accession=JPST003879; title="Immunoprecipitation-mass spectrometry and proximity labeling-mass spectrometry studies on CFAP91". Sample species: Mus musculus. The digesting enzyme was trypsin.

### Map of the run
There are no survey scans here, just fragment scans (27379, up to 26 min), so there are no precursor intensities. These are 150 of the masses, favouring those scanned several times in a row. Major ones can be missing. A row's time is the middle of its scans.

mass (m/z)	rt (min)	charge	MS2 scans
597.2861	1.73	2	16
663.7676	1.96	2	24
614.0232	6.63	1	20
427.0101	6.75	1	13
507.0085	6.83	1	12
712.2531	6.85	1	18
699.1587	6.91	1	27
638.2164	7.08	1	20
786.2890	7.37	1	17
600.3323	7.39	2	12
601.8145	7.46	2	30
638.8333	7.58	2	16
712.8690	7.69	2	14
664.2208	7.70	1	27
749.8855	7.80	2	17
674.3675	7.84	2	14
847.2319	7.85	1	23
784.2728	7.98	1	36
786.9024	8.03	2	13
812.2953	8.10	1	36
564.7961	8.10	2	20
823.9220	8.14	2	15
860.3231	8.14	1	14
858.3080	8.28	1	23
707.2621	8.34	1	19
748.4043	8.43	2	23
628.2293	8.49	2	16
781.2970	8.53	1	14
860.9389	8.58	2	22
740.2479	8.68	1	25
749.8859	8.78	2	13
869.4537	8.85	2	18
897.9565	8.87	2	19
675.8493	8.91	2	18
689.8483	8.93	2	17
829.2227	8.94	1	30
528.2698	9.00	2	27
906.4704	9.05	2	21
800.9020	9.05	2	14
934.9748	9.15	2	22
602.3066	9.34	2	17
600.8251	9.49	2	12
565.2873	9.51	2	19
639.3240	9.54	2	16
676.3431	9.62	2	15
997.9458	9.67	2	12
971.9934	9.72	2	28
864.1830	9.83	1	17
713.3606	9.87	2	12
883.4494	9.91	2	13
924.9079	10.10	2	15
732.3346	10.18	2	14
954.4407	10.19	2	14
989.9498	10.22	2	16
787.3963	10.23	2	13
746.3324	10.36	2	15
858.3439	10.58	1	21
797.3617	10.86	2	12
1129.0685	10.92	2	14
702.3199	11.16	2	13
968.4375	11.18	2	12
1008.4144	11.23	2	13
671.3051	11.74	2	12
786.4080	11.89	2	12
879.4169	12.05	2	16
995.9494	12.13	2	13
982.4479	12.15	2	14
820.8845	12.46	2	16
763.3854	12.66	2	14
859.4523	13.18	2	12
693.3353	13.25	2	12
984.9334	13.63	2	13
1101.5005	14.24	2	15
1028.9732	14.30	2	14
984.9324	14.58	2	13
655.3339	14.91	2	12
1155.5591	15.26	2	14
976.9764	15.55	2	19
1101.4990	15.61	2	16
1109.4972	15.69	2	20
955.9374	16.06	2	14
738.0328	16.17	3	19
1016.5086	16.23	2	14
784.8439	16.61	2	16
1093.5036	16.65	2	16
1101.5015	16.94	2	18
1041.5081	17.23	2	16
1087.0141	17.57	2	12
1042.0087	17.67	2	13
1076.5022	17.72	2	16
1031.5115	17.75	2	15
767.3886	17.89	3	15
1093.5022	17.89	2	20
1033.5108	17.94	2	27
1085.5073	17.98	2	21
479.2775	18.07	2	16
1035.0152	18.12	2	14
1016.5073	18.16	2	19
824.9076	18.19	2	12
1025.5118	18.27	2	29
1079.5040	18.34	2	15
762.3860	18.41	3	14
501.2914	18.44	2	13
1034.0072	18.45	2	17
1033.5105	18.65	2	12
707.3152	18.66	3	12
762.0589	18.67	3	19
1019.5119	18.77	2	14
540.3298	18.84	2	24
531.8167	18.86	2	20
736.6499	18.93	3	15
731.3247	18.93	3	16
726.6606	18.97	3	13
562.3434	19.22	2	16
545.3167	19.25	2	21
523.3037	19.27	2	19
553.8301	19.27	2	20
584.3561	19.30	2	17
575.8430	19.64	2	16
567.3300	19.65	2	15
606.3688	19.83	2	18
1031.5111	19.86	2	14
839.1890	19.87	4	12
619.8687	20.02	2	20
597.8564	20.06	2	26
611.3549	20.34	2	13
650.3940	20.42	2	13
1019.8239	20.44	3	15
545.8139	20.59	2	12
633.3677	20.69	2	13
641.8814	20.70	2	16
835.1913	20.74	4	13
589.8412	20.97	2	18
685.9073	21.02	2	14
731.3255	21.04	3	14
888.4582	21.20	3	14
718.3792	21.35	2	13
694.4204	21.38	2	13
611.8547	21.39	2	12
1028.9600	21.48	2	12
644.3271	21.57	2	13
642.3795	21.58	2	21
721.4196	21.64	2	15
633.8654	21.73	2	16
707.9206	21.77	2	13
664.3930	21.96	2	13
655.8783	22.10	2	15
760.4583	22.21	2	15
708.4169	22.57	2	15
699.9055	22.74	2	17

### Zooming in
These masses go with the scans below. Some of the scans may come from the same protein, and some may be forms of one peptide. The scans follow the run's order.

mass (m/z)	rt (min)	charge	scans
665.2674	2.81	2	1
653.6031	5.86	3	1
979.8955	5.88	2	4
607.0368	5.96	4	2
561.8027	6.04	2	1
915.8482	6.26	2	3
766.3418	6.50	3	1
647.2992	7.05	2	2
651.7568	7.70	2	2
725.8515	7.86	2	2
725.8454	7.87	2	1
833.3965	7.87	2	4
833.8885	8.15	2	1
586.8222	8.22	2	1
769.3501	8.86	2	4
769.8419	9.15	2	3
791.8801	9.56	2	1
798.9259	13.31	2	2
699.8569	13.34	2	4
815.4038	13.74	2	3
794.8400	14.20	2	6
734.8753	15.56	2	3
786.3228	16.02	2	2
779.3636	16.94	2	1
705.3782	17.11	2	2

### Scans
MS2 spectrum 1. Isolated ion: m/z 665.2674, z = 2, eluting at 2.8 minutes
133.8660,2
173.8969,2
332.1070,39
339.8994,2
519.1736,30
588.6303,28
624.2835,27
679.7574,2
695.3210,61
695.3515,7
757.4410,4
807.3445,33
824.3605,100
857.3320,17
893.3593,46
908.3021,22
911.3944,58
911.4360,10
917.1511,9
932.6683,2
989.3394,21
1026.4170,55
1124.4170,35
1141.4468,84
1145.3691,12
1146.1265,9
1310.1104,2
Likeliest peptide: STDDSEASSTDSK 99%
From: Cylicin-1 (Cylc1, A0A1B0GR13)
Interpreted peaks: 332.1070 [internal-TDD], 624.2835 [y6], 695.3210 [y7], 807.3445 [y8-NH3], 824.3605 [y8], 911.3944 [y9], 1026.4170 [y10], 1124.4170 [y11-NH3], 1141.4468 [y11]

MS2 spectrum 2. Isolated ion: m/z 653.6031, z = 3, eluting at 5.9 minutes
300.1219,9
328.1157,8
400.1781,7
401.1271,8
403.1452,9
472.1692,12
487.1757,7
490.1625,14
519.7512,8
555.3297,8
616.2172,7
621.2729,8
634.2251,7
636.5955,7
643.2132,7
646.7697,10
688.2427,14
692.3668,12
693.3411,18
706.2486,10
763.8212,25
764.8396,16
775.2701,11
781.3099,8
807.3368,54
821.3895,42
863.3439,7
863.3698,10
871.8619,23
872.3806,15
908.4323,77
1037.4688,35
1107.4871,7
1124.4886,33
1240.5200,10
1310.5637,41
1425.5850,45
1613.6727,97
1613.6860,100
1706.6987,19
Likeliest peptide: DTESTDADSESEGDSTGKK 99%
From: Cylicin-1 (Cylc1, A0A1B0GR13)
Interpreted peaks: 328.1157 [b3-H2O], 403.1452 [internal-TDAD], 646.7697 [y13-H2O++], 692.3668 [y7], 763.8212 [y15++], 807.3368 [y16++], 821.3895 [y8], 863.3439 [y17-NH3++], 871.8619 [y17++], 908.4323 [y9], 1037.4688 [y10], 1107.4871 [y11-NH3], 1124.4886 [y11], 1310.5637 [y13], 1425.5850 [y14], 1613.6727 [y16]

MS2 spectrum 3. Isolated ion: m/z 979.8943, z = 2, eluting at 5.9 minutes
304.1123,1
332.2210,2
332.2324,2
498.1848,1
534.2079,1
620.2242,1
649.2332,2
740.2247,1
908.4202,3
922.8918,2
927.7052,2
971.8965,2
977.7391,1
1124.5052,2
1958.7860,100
Likeliest peptide: DTESTDADSESEGDSTGKK 90%
From: Cylicin-1 (Cylc1, A0A1B0GR13)
Interpreted peaks: 332.2324 [y3], 534.2079 [b5], 649.2332 [b6], 908.4202 [y9], 1124.5052 [y11]

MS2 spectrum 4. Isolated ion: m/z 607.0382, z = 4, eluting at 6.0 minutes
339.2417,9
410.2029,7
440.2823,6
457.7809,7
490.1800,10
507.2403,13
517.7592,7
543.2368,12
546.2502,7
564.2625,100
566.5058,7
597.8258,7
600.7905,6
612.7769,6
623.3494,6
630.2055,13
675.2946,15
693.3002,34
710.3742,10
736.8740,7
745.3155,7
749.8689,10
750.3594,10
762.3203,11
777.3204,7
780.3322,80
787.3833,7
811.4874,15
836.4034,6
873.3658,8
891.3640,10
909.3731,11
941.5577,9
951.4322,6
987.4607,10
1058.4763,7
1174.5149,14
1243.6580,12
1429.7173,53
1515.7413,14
Likeliest peptide: KKPIKDTESTDADSESEGDSTGK 90%
From: Cylicin-1 (Cylc1, A0A1B0GR13)
Interpreted peaks: 507.2403 [y5], 546.2502 [y6-H2O], 564.2625 [y6], 675.2946 [y7-H2O], 693.3002 [y7], 749.8689 [b14-H2O++], 750.3594 [b14-NH3++], 762.3203 [y8-H2O], 780.3322 [y8], 811.4874 [b7], 891.3640 [y9-H2O], 909.3731 [y9], 951.4322 [b18-NH3++], 1243.6580 [b11], 1429.7173 [b13]

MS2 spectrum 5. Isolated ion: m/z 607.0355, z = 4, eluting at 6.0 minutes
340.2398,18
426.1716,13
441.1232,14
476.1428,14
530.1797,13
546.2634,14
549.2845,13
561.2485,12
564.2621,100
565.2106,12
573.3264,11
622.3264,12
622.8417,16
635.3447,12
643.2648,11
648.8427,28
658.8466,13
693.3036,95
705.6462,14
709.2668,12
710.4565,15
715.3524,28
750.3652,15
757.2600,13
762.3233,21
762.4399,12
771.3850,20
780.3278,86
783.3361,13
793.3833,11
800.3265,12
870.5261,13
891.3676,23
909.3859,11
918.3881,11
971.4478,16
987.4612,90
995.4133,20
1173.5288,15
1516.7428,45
The same precursor as scan 4 and at about the same time. The peaks in common include that scan's y6, y7, y8 and y9.
Likeliest peptide: KKPIKDTESTDADSESEGDSTGK 90%
From: Cylicin-1 (Cylc1, A0A1B0GR13)
Interpreted peaks: 564.2621 [y6], 622.3264 [b11++], 648.8427 [b12-H2O++], 693.3036 [y7], 710.4565 [b6], 715.3524 [b13++], 750.3652 [b14-NH3++], 762.3233 [y8-H2O], 780.3278 [y8], 891.3676 [y9-H2O], 909.3859 [y9], 1516.7428 [b14]

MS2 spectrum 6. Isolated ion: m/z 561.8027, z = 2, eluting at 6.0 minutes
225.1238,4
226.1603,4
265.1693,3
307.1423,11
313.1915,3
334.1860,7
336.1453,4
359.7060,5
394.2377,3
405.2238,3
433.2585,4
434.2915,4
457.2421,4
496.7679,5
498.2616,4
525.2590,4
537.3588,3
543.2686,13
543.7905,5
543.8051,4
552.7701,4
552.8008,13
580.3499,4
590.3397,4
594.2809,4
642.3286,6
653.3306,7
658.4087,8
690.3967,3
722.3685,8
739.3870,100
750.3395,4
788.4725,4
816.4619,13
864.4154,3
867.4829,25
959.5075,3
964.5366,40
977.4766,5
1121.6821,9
Likeliest peptide: ASPKPVHVC[+57.0215]K 99%
From: Cylicin-1 (Cylc1, A0A1B0GR13)
Interpreted peaks: 307.1423 [y2], 334.1860 [internal-PVH], 525.2590 [y4-H2O], 543.2686 [y4], 552.8008 [precursor-H2O++], 580.3499 [b6], 642.3286 [y5], 722.3685 [y6-NH3], 739.3870 [y6], 788.4725 [a8], 816.4619 [b8], 867.4829 [y7], 964.5366 [y8]

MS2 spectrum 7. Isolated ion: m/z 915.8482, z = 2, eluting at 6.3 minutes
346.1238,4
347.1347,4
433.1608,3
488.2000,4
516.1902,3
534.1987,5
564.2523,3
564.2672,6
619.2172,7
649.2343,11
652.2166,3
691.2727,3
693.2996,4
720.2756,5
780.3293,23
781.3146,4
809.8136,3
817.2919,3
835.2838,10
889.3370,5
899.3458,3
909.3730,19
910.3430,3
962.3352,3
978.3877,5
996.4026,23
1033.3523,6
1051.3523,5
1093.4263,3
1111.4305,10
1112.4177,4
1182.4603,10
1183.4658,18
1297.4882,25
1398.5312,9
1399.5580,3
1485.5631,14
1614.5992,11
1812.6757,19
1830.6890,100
Against scan 3, the neutral mass is about 128.09 Da lighter. Shared peaks include that scan's b5 and b6. Moved by the same mass: scan 3's y9 to 780.3293 (y8 here), y11 to 996.4026 (y10 here).
Likeliest peptide: DTESTDADSESEGDSTGK 99%
From: Cylicin-1 (Cylc1, A0A1B0GR13)
Interpreted peaks: 346.1238 [b3], 433.1608 [b4], 516.1902 [b5-H2O], 534.1987 [b5], 564.2672 [y6], 649.2343 [b6], 691.2727 [y14-NH3++], 693.2996 [y7], 720.2756 [b7], 780.3293 [y8], 817.2919 [b8-H2O], 835.2838 [b8], 909.3730 [y9], 978.3877 [y10-H2O], 996.4026 [y10], 1033.3523 [b10-H2O], 1051.3523 [b10], 1093.4263 [y11-H2O], 1111.4305 [y11], 1182.4603 [y12], 1297.4882 [y13], 1398.5312 [y14], 1485.5631 [y15], 1614.5992 [y16], 1830.6890 [precursor]

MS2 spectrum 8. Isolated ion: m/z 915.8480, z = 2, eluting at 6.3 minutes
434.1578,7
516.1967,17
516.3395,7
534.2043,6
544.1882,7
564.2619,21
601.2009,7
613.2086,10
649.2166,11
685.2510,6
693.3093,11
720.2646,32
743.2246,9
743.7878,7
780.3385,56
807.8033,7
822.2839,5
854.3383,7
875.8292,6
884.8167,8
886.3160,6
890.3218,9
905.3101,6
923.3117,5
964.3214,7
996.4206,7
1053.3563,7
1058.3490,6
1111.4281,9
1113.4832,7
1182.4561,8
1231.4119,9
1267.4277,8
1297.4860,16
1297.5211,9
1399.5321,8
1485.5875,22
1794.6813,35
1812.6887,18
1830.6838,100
Same precursor as scan 7 and at about the same time. Shared peaks include that scan's y6, y7, y8, y10, y11, y12, y13 and y15.
Likeliest peptide: DTESTDADSESEGDSTGK 99%
From: Cylicin-1 (Cylc1, A0A1B0GR13)
Interpreted peaks: 516.1967 [b5-H2O], 534.2043 [b5], 564.2619 [y6], 693.3093 [y7], 720.2646 [b7], 780.3385 [y8], 807.8033 [y16++], 996.4206 [y10], 1111.4281 [y11], 1182.4561 [y12], 1267.4277 [b12], 1297.4860 [y13], 1485.5875 [y15], 1830.6838 [precursor]

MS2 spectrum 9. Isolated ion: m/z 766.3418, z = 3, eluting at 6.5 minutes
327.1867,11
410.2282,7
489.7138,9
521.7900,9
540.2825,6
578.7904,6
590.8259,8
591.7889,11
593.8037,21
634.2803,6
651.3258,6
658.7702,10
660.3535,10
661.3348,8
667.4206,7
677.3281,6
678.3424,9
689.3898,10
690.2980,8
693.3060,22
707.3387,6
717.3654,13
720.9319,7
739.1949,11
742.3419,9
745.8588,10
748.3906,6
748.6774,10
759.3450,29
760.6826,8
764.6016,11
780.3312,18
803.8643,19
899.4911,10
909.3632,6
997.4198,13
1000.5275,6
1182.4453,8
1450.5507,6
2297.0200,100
Relative to scan 4, the neutral mass is about 128.12 Da lighter. The peaks in common include that scan's y7, y8 and y9.
Likeliest peptide: KPIKDTESTDADSESEGDSTGK 90%
From: Cylicin-1 (Cylc1, A0A1B0GR13)
Interpreted peaks: 489.7138 [y10-H2O++], 593.8037 [b11++], 651.3258 [b12++], 693.3060 [y7], 759.3450 [b14++], 760.6826 [precursor-NH3+++], 780.3312 [y8], 899.4911 [b8], 909.3632 [y9], 1000.5275 [b9], 2297.0200 [precursor]

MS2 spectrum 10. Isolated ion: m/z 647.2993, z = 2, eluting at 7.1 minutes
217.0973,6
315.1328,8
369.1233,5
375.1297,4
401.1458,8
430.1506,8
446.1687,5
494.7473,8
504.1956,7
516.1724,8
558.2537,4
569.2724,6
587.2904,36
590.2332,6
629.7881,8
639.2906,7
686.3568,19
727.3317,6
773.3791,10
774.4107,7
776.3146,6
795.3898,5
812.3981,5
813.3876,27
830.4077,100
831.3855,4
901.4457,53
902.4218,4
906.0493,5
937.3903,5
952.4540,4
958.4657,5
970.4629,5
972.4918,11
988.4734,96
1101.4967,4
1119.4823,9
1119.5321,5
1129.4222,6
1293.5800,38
Likeliest peptide: SSMSAGSVSSHTR 99%
From: Predicted gene, 57848 (Tsc22d4, Q3U1U6)
Interpreted peaks: 375.1297 [b4-H2O], 446.1687 [b5-H2O], 494.7473 [y10++], 569.2724 [y5-H2O], 587.2904 [y5], 590.2332 [b7-H2O], 686.3568 [y6], 773.3791 [y7], 776.3146 [b9-H2O], 812.3981 [y8-H2O], 813.3876 [y8-NH3], 830.4077 [y8], 901.4457 [y9], 970.4629 [y10-H2O], 988.4734 [y10], 1101.4967 [y11-H2O], 1119.4823 [b12], 1119.5321 [y11], 1293.5800 [precursor]

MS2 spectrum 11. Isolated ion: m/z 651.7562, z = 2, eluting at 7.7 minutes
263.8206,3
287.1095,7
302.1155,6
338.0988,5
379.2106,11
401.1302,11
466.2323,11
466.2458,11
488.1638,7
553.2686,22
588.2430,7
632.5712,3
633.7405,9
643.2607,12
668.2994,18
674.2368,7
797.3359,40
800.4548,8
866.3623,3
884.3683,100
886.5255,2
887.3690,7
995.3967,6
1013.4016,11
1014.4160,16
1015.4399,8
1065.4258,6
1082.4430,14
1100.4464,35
Likeliest peptide: SDSESEDSSGFR 99%
From: Cylicin-1 (Cylc1, A0A1B0GR13)
Interpreted peaks: 379.2106 [y3], 401.1302 [b4-H2O], 466.2458 [y4], 488.1638 [b5-H2O], 553.2686 [y5], 668.2994 [y6], 797.3359 [y7], 866.3623 [y8-H2O], 884.3683 [y8], 995.3967 [y9-H2O], 1013.4016 [y9], 1082.4430 [y10-H2O], 1100.4464 [y10]

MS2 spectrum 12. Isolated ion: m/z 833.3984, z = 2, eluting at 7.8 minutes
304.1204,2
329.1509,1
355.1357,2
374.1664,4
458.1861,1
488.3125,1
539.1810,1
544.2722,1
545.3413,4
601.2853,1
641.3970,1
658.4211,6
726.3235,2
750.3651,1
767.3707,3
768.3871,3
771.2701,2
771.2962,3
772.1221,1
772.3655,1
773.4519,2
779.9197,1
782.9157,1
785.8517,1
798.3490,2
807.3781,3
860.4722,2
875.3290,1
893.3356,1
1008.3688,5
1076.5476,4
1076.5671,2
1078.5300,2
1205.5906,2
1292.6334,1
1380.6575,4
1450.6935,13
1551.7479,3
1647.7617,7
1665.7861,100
Likeliest peptide: NTASSESESDLGVNKK 99%
From: Cylicin-1 (Cylc1, A0A1B0GR13)
Interpreted peaks: 374.1664 [b4], 488.3125 [y4], 545.3413 [y5], 641.3970 [y6-NH3], 658.4211 [y6], 767.3707 [y15-H2O++], 773.4519 [y7], 860.4722 [y8], 875.3290 [b9-H2O], 893.3356 [b9], 1008.3688 [b10], 1076.5671 [y10], 1205.5906 [y11], 1292.6334 [y12], 1450.6935 [y14], 1551.7479 [y15], 1665.7861 [precursor]

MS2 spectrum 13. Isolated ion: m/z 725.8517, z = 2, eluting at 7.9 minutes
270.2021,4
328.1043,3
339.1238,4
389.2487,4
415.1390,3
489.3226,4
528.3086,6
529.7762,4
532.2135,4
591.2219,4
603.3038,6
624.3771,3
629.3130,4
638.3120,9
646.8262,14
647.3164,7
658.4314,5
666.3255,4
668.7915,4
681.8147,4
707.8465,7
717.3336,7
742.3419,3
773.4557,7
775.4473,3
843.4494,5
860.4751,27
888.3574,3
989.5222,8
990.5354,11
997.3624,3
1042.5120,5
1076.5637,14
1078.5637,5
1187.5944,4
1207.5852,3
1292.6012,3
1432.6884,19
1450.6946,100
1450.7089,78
Relative to scan 12, this peptide measures about 215.09 Da lighter. The peaks in common include that scan's y6, y7, y8 and y10.
Likeliest peptide: ASSESESDLGVNKK 99%
From: Cylicin-1 (Cylc1, A0A1B0GR13)
Interpreted peaks: 389.2487 [y3], 528.3086 [y5-NH3], 529.7762 [y10-H2O++], 591.2219 [b6], 603.3038 [y11++], 638.3120 [y12-NH3++], 646.8262 [y12++], 658.4314 [y6], 681.8147 [y13-NH3++], 717.3336 [precursor-NH3++], 773.4557 [y7], 843.4494 [y8-NH3], 860.4751 [y8], 888.3574 [b9-H2O], 989.5222 [y9], 1076.5637 [y10], 1187.5944 [y11-H2O], 1450.6946 [precursor]

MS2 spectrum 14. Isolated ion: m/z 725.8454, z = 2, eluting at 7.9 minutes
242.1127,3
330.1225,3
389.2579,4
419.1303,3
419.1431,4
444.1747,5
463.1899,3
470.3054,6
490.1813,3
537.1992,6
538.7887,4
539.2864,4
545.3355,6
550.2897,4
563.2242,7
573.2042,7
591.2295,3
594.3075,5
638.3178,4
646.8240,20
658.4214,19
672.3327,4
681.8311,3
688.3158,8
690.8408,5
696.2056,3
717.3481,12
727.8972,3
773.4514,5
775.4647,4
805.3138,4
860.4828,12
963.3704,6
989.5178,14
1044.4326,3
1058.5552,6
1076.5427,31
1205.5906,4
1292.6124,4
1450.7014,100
The same precursor as scan 13 and at about the same time. Shared peaks include that scan's b6, y3, y6, y7, y8, y9, y10 and y12++.
Likeliest peptide: ASSESESDLGVNKK 99%
From: Cylicin-1 (Cylc1, A0A1B0GR13)
Interpreted peaks: 389.2579 [y3], 419.1431 [internal-SESD], 444.1747 [b5-H2O], 470.3054 [y4-H2O], 538.7887 [y10++], 539.2864 [y10++ iso1], 545.3355 [y5], 573.2042 [b6-H2O], 591.2295 [b6], 594.3075 [y11-H2O++], 638.3178 [y12-NH3++], 646.8240 [y12++], 658.4214 [y6], 681.8311 [y13-NH3++], 717.3481 [precursor-NH3++], 773.4514 [y7], 860.4828 [y8], 989.5178 [y9], 1044.4326 [b11-H2O], 1058.5552 [y10-H2O], 1076.5427 [y10], 1205.5906 [y11], 1292.6124 [y12], 1450.7014 [precursor]

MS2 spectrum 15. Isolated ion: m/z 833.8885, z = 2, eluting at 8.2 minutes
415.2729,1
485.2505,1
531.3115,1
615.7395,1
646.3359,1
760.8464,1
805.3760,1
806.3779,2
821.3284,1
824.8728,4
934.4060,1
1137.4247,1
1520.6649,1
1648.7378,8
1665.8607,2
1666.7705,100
Likeliest peptide: KNTASSESESDLGVN[+0.9840]K 85% or something unlisted 15%
From: Cylicin-1 (Cylc1, A0A1B0GR13)
Interpreted peaks: 531.3115 [y5], 646.3359 [y6], 760.8464 [b15++], 805.3760 [b8], 824.8728 [precursor-H2O++], 934.4060 [b9], 1520.6649 [b15], 1666.7705 [precursor]

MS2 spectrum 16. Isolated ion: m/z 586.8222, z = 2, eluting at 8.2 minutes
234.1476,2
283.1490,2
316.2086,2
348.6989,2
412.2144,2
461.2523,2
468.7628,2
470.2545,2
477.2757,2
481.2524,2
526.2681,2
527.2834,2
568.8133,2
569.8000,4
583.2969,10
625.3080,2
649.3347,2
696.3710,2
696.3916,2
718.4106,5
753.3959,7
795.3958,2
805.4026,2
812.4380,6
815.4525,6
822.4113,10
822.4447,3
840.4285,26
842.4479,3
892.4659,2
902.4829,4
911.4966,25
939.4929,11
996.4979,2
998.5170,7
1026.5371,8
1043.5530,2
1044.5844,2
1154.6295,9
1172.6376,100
Likeliest peptide: NRSPAGLGSVSK 99%
From: Golgi-associated RAB2B interactor protein 3 (Garin3, Q5STT6)
Interpreted peaks: 234.1476 [y2], 283.1490 [b6-H2O++], 348.6989 [b7++], 412.2144 [b9-NH3++], 461.2523 [b10-H2O++], 470.2545 [b10++], 477.2757 [y5], 526.2681 [b5], 583.2969 [b6], 696.3710 [b7], 718.4106 [y8], 753.3959 [b8], 812.4380 [a9], 815.4525 [y9], 822.4113 [b9-H2O], 840.4285 [b9], 902.4829 [y10], 939.4929 [b10], 1026.5371 [b11], 1172.6376 [precursor]

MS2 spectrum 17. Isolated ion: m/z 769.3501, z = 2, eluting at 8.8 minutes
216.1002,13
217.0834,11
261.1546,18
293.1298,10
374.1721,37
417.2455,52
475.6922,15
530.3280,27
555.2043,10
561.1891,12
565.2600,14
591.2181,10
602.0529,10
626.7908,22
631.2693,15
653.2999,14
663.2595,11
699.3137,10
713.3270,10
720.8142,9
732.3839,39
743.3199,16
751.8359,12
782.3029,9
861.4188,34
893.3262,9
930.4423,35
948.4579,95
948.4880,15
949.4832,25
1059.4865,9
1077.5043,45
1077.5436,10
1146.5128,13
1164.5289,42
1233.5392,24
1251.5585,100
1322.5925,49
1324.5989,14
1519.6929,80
Compared with scan 12, the neutral mass is about 128.10 Da lighter. Recurring here: scan 12's b4. Moved by the same mass: scan 12's y5 to 417.2455 (y4 here), y6 to 530.3280 (y5 here), y8 to 732.3839 (y7 here), y10 to 948.4579 (y9 here), y11 to 1077.5043 (y10 here).
Likeliest peptide: NTASSESESDLGVNK 99%
From: Cylicin-1 (Cylc1, A0A1B0GR13)
Interpreted peaks: 216.1002 [b2], 261.1546 [y2], 374.1721 [b4], 417.2455 [y4], 530.3280 [y5], 653.2999 [y13-NH3++], 732.3839 [y7], 861.4188 [y8], 930.4423 [y9-H2O], 948.4579 [y9], 1059.4865 [y10-H2O], 1077.5043 [y10], 1146.5128 [y11-H2O], 1164.5289 [y11], 1233.5392 [y12-H2O], 1251.5585 [y12], 1322.5925 [y13]

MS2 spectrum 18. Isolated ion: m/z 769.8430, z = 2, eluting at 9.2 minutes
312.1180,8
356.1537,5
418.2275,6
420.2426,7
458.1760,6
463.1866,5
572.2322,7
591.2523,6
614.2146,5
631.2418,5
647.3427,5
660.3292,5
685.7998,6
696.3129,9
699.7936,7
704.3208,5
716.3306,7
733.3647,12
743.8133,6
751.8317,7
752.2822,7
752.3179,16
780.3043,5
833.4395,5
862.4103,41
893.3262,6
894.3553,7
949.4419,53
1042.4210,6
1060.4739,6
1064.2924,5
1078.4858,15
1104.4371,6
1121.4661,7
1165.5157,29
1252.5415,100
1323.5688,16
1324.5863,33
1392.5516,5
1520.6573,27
Compared with scan 17, the neutral mass is about 0.99 Da heavier. Shifted by that mass: scan 17's y4 to 418.2275, y7 to 733.3647, y8 to 862.4103, y9 to 949.4419, y10 to 1078.4858.
Likeliest peptide: NTASSESESDLGVN[+0.9840]K 95%
From: Cylicin-1 (Cylc1, A0A1B0GR13)
Interpreted peaks: 356.1537 [b4-H2O], 418.2275 [y4], 572.2322 [b6-H2O], 716.3306 [y7-NH3], 733.3647 [y7], 862.4103 [y8], 893.3262 [b9], 949.4419 [y9], 1060.4739 [y10-H2O], 1078.4858 [y10], 1104.4371 [b11-NH3], 1121.4661 [b11], 1165.5157 [y11], 1252.5415 [y12], 1323.5688 [y13], 1392.5516 [b14]

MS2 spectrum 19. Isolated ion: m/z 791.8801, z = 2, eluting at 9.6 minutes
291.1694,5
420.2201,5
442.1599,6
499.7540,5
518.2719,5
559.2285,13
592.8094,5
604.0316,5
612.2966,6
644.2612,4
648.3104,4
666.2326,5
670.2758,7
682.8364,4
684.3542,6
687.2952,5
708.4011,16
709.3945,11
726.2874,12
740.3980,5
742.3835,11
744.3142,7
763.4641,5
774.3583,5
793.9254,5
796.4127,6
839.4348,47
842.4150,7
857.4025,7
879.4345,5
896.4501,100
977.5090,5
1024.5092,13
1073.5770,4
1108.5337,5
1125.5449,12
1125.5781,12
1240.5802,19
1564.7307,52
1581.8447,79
Likeliest peptide: QDVDTQGPPQVENR 90%
From: Ciliary microtubule inner protein 2A (Cimip2a, Q9D4K5)
Interpreted peaks: 420.2201 [y7++], 559.2285 [b5], 612.2966 [y11-NH3++], 670.2758 [b6-NH3], 687.2952 [b6], 742.3835 [y6], 744.3142 [b7], 839.4348 [y7], 879.4345 [y8-NH3], 896.4501 [y8], 1024.5092 [y9], 1108.5337 [y10-NH3], 1125.5781 [y10], 1240.5802 [y11]

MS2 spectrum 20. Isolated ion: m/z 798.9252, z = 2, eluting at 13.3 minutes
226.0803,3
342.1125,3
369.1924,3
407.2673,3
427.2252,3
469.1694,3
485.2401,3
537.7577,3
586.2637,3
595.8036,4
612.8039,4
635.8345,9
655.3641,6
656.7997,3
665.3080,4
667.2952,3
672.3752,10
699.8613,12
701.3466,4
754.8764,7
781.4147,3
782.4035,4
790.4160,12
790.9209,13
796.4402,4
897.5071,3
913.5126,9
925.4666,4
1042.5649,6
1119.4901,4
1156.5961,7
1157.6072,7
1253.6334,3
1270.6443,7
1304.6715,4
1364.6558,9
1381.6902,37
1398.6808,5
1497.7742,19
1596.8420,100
Likeliest peptide: VVQNNEQLHQLFK 99%
From: Histone H2A-Bbd type 1 (H2ab1, Q9CQ70)
Interpreted peaks: 407.2673 [y3], 595.8036 [b10++], 635.8345 [y10++], 655.3641 [y5-NH3], 667.2952 [b6-NH3], 672.3752 [y5], 699.8613 [y11++], 790.4160 [precursor-NH3++], 790.9209 [precursor-NH3++ iso1], 913.5126 [y7], 925.4666 [b8], 1042.5649 [y8], 1156.5961 [y9], 1157.6072 [y9 iso1], 1253.6334 [y10-NH3], 1270.6443 [y10], 1381.6902 [y11-NH3], 1497.7742 [y12], 1596.8420 [precursor]

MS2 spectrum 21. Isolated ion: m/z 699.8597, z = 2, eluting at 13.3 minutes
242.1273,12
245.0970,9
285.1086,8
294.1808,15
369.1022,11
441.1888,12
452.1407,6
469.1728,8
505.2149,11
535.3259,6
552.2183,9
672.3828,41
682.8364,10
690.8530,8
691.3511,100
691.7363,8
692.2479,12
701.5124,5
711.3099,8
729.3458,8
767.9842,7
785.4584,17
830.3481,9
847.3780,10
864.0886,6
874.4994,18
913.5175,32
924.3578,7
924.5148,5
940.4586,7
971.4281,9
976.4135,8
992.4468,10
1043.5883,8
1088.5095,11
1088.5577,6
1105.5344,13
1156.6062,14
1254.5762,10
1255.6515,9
Against scan 20, the neutral mass is about 198.13 Da lighter. Recurring here: scan 20's y5, y7 and y9.
Likeliest peptide: QNNEQLHQLFK 99%
From: Histone H2A-Bbd type 1 (H2ab1, Q9CQ70)
Interpreted peaks: 294.1808 [y2], 469.1728 [b4-NH3], 535.3259 [y4], 672.3828 [y5], 690.8530 [precursor-H2O++], 691.3511 [precursor-NH3++], 785.4584 [y6], 847.3780 [b7-NH3], 913.5175 [y7], 992.4468 [b8], 1088.5095 [b9-NH3], 1105.5344 [b9], 1156.6062 [y9]

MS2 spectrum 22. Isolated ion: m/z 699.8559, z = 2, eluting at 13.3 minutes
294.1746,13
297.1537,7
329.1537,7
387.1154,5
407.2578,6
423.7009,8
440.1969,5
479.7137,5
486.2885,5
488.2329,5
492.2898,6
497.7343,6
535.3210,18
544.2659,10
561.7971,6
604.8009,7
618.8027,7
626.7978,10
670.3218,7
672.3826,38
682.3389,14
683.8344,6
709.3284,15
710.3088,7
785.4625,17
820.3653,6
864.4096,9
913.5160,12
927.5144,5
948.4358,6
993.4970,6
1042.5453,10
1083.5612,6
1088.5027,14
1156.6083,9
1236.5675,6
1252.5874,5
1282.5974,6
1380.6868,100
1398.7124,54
The same precursor as scan 21 and at about the same time. The peaks in common include scan 21's y2, y4, y5, y6, y7 and y9.
Likeliest peptide: QNNEQLHQLFK 99%
From: Histone H2A-Bbd type 1 (H2ab1, Q9CQ70)
Interpreted peaks: 294.1746 [y2], 329.1537 [a3], 407.2578 [y3], 423.7009 [b7-H2O++], 492.2898 [internal-LHQL], 535.3210 [y4], 544.2659 [b9-H2O++], 626.7978 [b10++], 672.3826 [y5], 709.3284 [b6-H2O], 710.3088 [b6-NH3], 785.4625 [y6], 864.4096 [b7], 913.5160 [y7], 1042.5453 [y8], 1088.5027 [b9-NH3], 1156.6083 [y9], 1252.5874 [b10], 1398.7124 [precursor]

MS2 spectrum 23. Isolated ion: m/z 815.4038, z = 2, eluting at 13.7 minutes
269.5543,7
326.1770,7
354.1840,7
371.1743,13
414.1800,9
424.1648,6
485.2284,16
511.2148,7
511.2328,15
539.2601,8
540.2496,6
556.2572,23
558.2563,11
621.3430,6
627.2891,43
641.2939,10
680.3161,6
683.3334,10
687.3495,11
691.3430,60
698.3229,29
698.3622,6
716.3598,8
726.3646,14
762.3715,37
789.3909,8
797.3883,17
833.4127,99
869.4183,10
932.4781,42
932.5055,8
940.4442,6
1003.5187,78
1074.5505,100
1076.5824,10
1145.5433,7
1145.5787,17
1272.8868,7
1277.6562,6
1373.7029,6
Likeliest peptide: AAGGPMAAAVAAPSAGMTK 99%
From: Golgi-associated RAB2B interactor protein 3 (Garin3, Q5STT6)
Interpreted peaks: 354.1840 [b5], 371.1743 [internal-PMAA], 556.2572 [b7], 627.2891 [b8], 680.3161 [b9-H2O], 687.3495 [y15++], 691.3430 [y7], 698.3229 [b9], 762.3715 [y8], 797.3883 [b10], 833.4127 [y9], 932.4781 [y10], 1003.5187 [y11], 1074.5505 [y12], 1145.5787 [y13], 1373.7029 [y15]

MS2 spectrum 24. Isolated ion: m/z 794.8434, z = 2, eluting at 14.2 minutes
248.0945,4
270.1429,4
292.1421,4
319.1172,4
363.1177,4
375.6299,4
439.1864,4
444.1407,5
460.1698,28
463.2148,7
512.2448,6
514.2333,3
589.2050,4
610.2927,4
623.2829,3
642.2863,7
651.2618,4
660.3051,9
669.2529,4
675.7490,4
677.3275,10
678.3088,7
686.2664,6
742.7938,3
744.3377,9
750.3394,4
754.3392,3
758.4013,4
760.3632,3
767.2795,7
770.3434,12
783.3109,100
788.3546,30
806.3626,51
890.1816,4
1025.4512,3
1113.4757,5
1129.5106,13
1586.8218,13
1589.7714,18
Likeliest peptide: QGGTSVFEPPEPDDN 90%
From: Histone H2A-Bbd type 1 (H2ab1, Q9CQ70)
Interpreted peaks: 363.1177 [y3], 460.1698 [y4], 463.2148 [internal-SVFE], 512.2448 [b6-H2O], 589.2050 [y5], 651.2618 [internal-PPEPDD], 660.3051 [b7-NH3], 677.3275 [b7], 686.2664 [y6], 783.3109 [y7], 788.3546 [b8-H2O], 806.3626 [b8], 1129.5106 [b11]

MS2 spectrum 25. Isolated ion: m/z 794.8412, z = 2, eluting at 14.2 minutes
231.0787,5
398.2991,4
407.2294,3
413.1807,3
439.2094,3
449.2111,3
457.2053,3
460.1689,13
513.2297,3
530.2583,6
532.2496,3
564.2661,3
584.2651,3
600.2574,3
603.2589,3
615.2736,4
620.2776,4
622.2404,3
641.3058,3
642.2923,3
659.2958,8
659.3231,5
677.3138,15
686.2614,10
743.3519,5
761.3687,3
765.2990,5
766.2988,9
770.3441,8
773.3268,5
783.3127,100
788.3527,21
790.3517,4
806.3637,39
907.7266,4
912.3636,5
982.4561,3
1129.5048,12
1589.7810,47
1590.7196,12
Same precursor as scan 24 and at about the same time. The peaks in common include that scan's b7, b8, b11, y4, y6 and y7.
Likeliest peptide: QGGTSVFEPPEPDDN 90%
From: Histone H2A-Bbd type 1 (H2ab1, Q9CQ70)
Interpreted peaks: 413.1807 [b5-H2O], 460.1689 [y4], 513.2297 [b6-NH3], 530.2583 [b6], 659.3231 [b7-H2O], 677.3138 [b7], 686.2614 [y6], 765.2990 [y7-H2O], 766.2988 [y7-NH3], 783.3127 [y7], 788.3527 [b8-H2O], 806.3637 [b8], 912.3636 [y8], 982.4561 [b10-H2O], 1129.5048 [b11]

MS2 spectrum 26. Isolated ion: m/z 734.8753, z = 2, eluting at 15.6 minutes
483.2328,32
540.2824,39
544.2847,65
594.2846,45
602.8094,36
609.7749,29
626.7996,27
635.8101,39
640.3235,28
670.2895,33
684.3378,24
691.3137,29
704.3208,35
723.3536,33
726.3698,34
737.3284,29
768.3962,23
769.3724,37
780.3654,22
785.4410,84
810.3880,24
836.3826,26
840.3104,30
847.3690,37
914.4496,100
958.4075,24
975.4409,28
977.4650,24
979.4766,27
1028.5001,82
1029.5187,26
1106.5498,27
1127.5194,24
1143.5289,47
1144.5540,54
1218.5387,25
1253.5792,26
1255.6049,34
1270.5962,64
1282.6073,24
Relative to scan 20, this peptide measures about 128.10 Da lighter. Moved by the same mass, divided by the ion's charge: that scan's y5 to 544.2847 (y4 here), y9 to 1028.5001 (y8 here), y11++ to 635.8101 (y10++ here).
Likeliest peptide: VVQNNEQLHQLF 55% or something unlisted 45%
From: Histone H2A-Bbd type 1 (H2ab1, Q9CQ70), if the peptide is right
Interpreted peaks: 544.2847 [y4], 626.7996 [y10-H2O++], 635.8101 [y10++], 684.3378 [b6], 726.3698 [precursor-NH3++], 768.3962 [y6-NH3], 785.4410 [y6], 1028.5001 [y8], 1253.5792 [y10-NH3], 1270.5962 [y10]

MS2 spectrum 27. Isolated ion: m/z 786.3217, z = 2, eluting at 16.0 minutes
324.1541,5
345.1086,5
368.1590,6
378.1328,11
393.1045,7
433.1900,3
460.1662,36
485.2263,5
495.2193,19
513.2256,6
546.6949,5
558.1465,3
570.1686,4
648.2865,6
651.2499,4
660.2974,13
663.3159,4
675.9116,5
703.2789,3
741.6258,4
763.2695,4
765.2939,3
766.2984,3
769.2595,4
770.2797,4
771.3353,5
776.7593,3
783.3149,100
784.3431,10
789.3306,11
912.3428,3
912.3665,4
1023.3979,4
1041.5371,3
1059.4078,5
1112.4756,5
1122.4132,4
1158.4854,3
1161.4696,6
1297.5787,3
Relative to scan 25, the neutral mass is about 17.04 Da lighter. The peaks in common include that scan's y4, y7 and y8. Moved by the same mass: scan 25's b6 to 513.2256, b8 to 789.3306, b11 to 1112.4756.
Likeliest peptide: [-17.0265]-QGGTSVFEPPEPDDN 90%
From: Histone H2A-Bbd type 1 (H2ab1, Q9CQ70)
Interpreted peaks: 324.1541 [internal-EPP], 345.1086 [y3-H2O], 460.1662 [y4], 495.2193 [b6-H2O], 513.2256 [b6], 660.2974 [b7], 765.2939 [y7-H2O], 766.2984 [y7-NH3], 771.3353 [b8-H2O], 783.3149 [y7], 789.3306 [b8], 912.3665 [y8], 1059.4078 [y9], 1112.4756 [b11], 1158.4854 [y10]

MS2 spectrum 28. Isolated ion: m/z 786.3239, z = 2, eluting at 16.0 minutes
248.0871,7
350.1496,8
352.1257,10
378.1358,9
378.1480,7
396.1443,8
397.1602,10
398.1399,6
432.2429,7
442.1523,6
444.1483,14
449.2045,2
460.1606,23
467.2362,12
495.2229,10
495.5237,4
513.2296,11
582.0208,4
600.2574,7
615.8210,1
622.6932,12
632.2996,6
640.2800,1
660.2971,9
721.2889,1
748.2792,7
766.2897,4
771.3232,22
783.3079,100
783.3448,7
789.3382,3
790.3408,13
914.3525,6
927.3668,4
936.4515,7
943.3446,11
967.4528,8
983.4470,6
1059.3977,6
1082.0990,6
The same precursor as scan 27 and at about the same time. Shared peaks include scan 27's b6, b7, b8 and y7.
Likeliest peptide: [-17.0265]-QGGTSVFEPPEPDDN 90%
From: Histone H2A-Bbd type 1 (H2ab1, Q9CQ70)
Interpreted peaks: 248.0871 [y2], 442.1523 [y4-H2O], 495.2229 [b6-H2O], 513.2296 [b6], 632.2996 [a7], 660.2971 [b7], 766.2897 [y7-NH3], 771.3232 [b8-H2O], 783.3079 [y7], 789.3382 [b8], 983.4470 [b10]

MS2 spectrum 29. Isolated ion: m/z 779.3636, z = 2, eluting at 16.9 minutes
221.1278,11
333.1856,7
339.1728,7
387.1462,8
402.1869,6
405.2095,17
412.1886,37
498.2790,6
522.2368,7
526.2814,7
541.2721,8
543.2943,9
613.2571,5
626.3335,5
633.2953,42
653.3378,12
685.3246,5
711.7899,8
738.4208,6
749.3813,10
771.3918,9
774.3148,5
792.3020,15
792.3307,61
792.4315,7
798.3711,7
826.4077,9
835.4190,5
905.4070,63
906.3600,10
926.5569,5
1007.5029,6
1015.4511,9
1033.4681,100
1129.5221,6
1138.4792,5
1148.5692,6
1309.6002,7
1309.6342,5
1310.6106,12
Likeliest peptide: TFYLQLC[+57.0215]PSSDAR 90%
From: Golgi-associated RAB2B interactor protein 3 (Garin3, Q5STT6)
Interpreted peaks: 221.1278 [a2], 412.1886 [b3], 653.3378 [b5], 749.3813 [b6-NH3], 774.3148 [y7-H2O], 792.3307 [y7], 905.4070 [y8], 1015.4511 [y9-H2O], 1033.4681 [y9], 1129.5221 [y10-NH3], 1309.6342 [y11]

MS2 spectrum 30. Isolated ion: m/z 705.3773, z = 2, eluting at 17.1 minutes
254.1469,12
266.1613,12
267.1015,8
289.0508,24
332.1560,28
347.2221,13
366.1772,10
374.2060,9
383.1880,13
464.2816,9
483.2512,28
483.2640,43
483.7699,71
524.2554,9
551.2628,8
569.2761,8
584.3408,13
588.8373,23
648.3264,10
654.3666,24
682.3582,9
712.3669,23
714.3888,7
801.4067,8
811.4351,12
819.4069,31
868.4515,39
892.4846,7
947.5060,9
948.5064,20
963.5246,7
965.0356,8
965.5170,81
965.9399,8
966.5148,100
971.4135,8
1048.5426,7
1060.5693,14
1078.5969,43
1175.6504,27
Likeliest peptide: YAPLPGVEWIHK 99%
From: Cylicin-1 (Cylc1, A0A1B0GR13)
Interpreted peaks: 254.1469 [internal-PGV], 332.1560 [b3], 383.1880 [internal-PGVE], 464.2816 [internal-PLPGV], 483.2640 [y8++], 712.3669 [y5], 811.4351 [y6], 868.4515 [y7], 947.5060 [y8-H2O], 948.5064 [y8-NH3], 965.5170 [y8], 1060.5693 [y9-H2O], 1078.5969 [y9], 1175.6504 [y10]

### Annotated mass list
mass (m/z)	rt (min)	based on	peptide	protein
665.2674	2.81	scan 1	STDDSEASSTDSK	Cylc1
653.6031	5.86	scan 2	DTESTDADSESEGDSTGKK	Cylc1
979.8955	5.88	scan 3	DTESTDADSESEGDSTGKK	Cylc1
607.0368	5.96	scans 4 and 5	KKPIKDTESTDADSESEGDSTGK	Cylc1
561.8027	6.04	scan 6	ASPKPVHVC[+57.0215]K	Cylc1
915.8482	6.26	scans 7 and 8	DTESTDADSESEGDSTGK	Cylc1
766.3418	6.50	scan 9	KPIKDTESTDADSESEGDSTGK	Cylc1
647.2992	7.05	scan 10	SSMSAGSVSSHTR	Tsc22d4
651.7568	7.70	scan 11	SDSESEDSSGFR	Cylc1
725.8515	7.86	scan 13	ASSESESDLGVNKK	Cylc1
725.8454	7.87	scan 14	ASSESESDLGVNKK	Cylc1
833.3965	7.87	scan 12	NTASSESESDLGVNKK	Cylc1
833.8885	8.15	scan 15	KNTASSESESDLGVN[+0.9840]K	Cylc1
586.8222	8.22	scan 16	NRSPAGLGSVSK	Garin3
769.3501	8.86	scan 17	NTASSESESDLGVNK	Cylc1
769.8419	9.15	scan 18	NTASSESESDLGVN[+0.9840]K	Cylc1
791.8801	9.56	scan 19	QDVDTQGPPQVENR	Cimip2a
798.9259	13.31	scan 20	VVQNNEQLHQLFK	H2ab1
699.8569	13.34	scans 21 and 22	QNNEQLHQLFK	H2ab1
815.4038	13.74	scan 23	AAGGPMAAAVAAPSAGMTK	Garin3
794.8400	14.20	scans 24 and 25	QGGTSVFEPPEPDDN	H2ab1
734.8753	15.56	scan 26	VVQNNEQLHQLF (uncertain)	H2ab1, if the peptide is right
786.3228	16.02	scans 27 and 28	[-17.0265]-QGGTSVFEPPEPDDN	H2ab1
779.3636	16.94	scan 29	TFYLQLC[+57.0215]PSSDAR	Garin3
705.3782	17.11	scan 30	YAPLPGVEWIHK	Cylc1

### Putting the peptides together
- Scans 1, 2, 3, 4, 5, 6, 7, 8, 9, 11, 12, 13, 14, 15, 17, 18 and 30: 12 peptides of Cylicin-1 (Cylc1, A0A1B0GR13). These scans cover residues 446-469, 488-504, 534-545, 549-561, 609-618 and 629-640 of its 642 residues.
- Scans 16, 23 and 29: 3 peptides of Golgi-associated RAB2B interactor protein 3 (Garin3, Q5STT6). These scans cover residues 156-168, 346-364 and 580-591 of its 665 residues.
- Scans 20, 21, 22, 24, 25, 27 and 28: 3 peptides of Histone H2A-Bbd type 1 (H2ab1, Q9CQ70). These scans cover residues 84-111 of its 111 residues. Scan 26 may belong here too.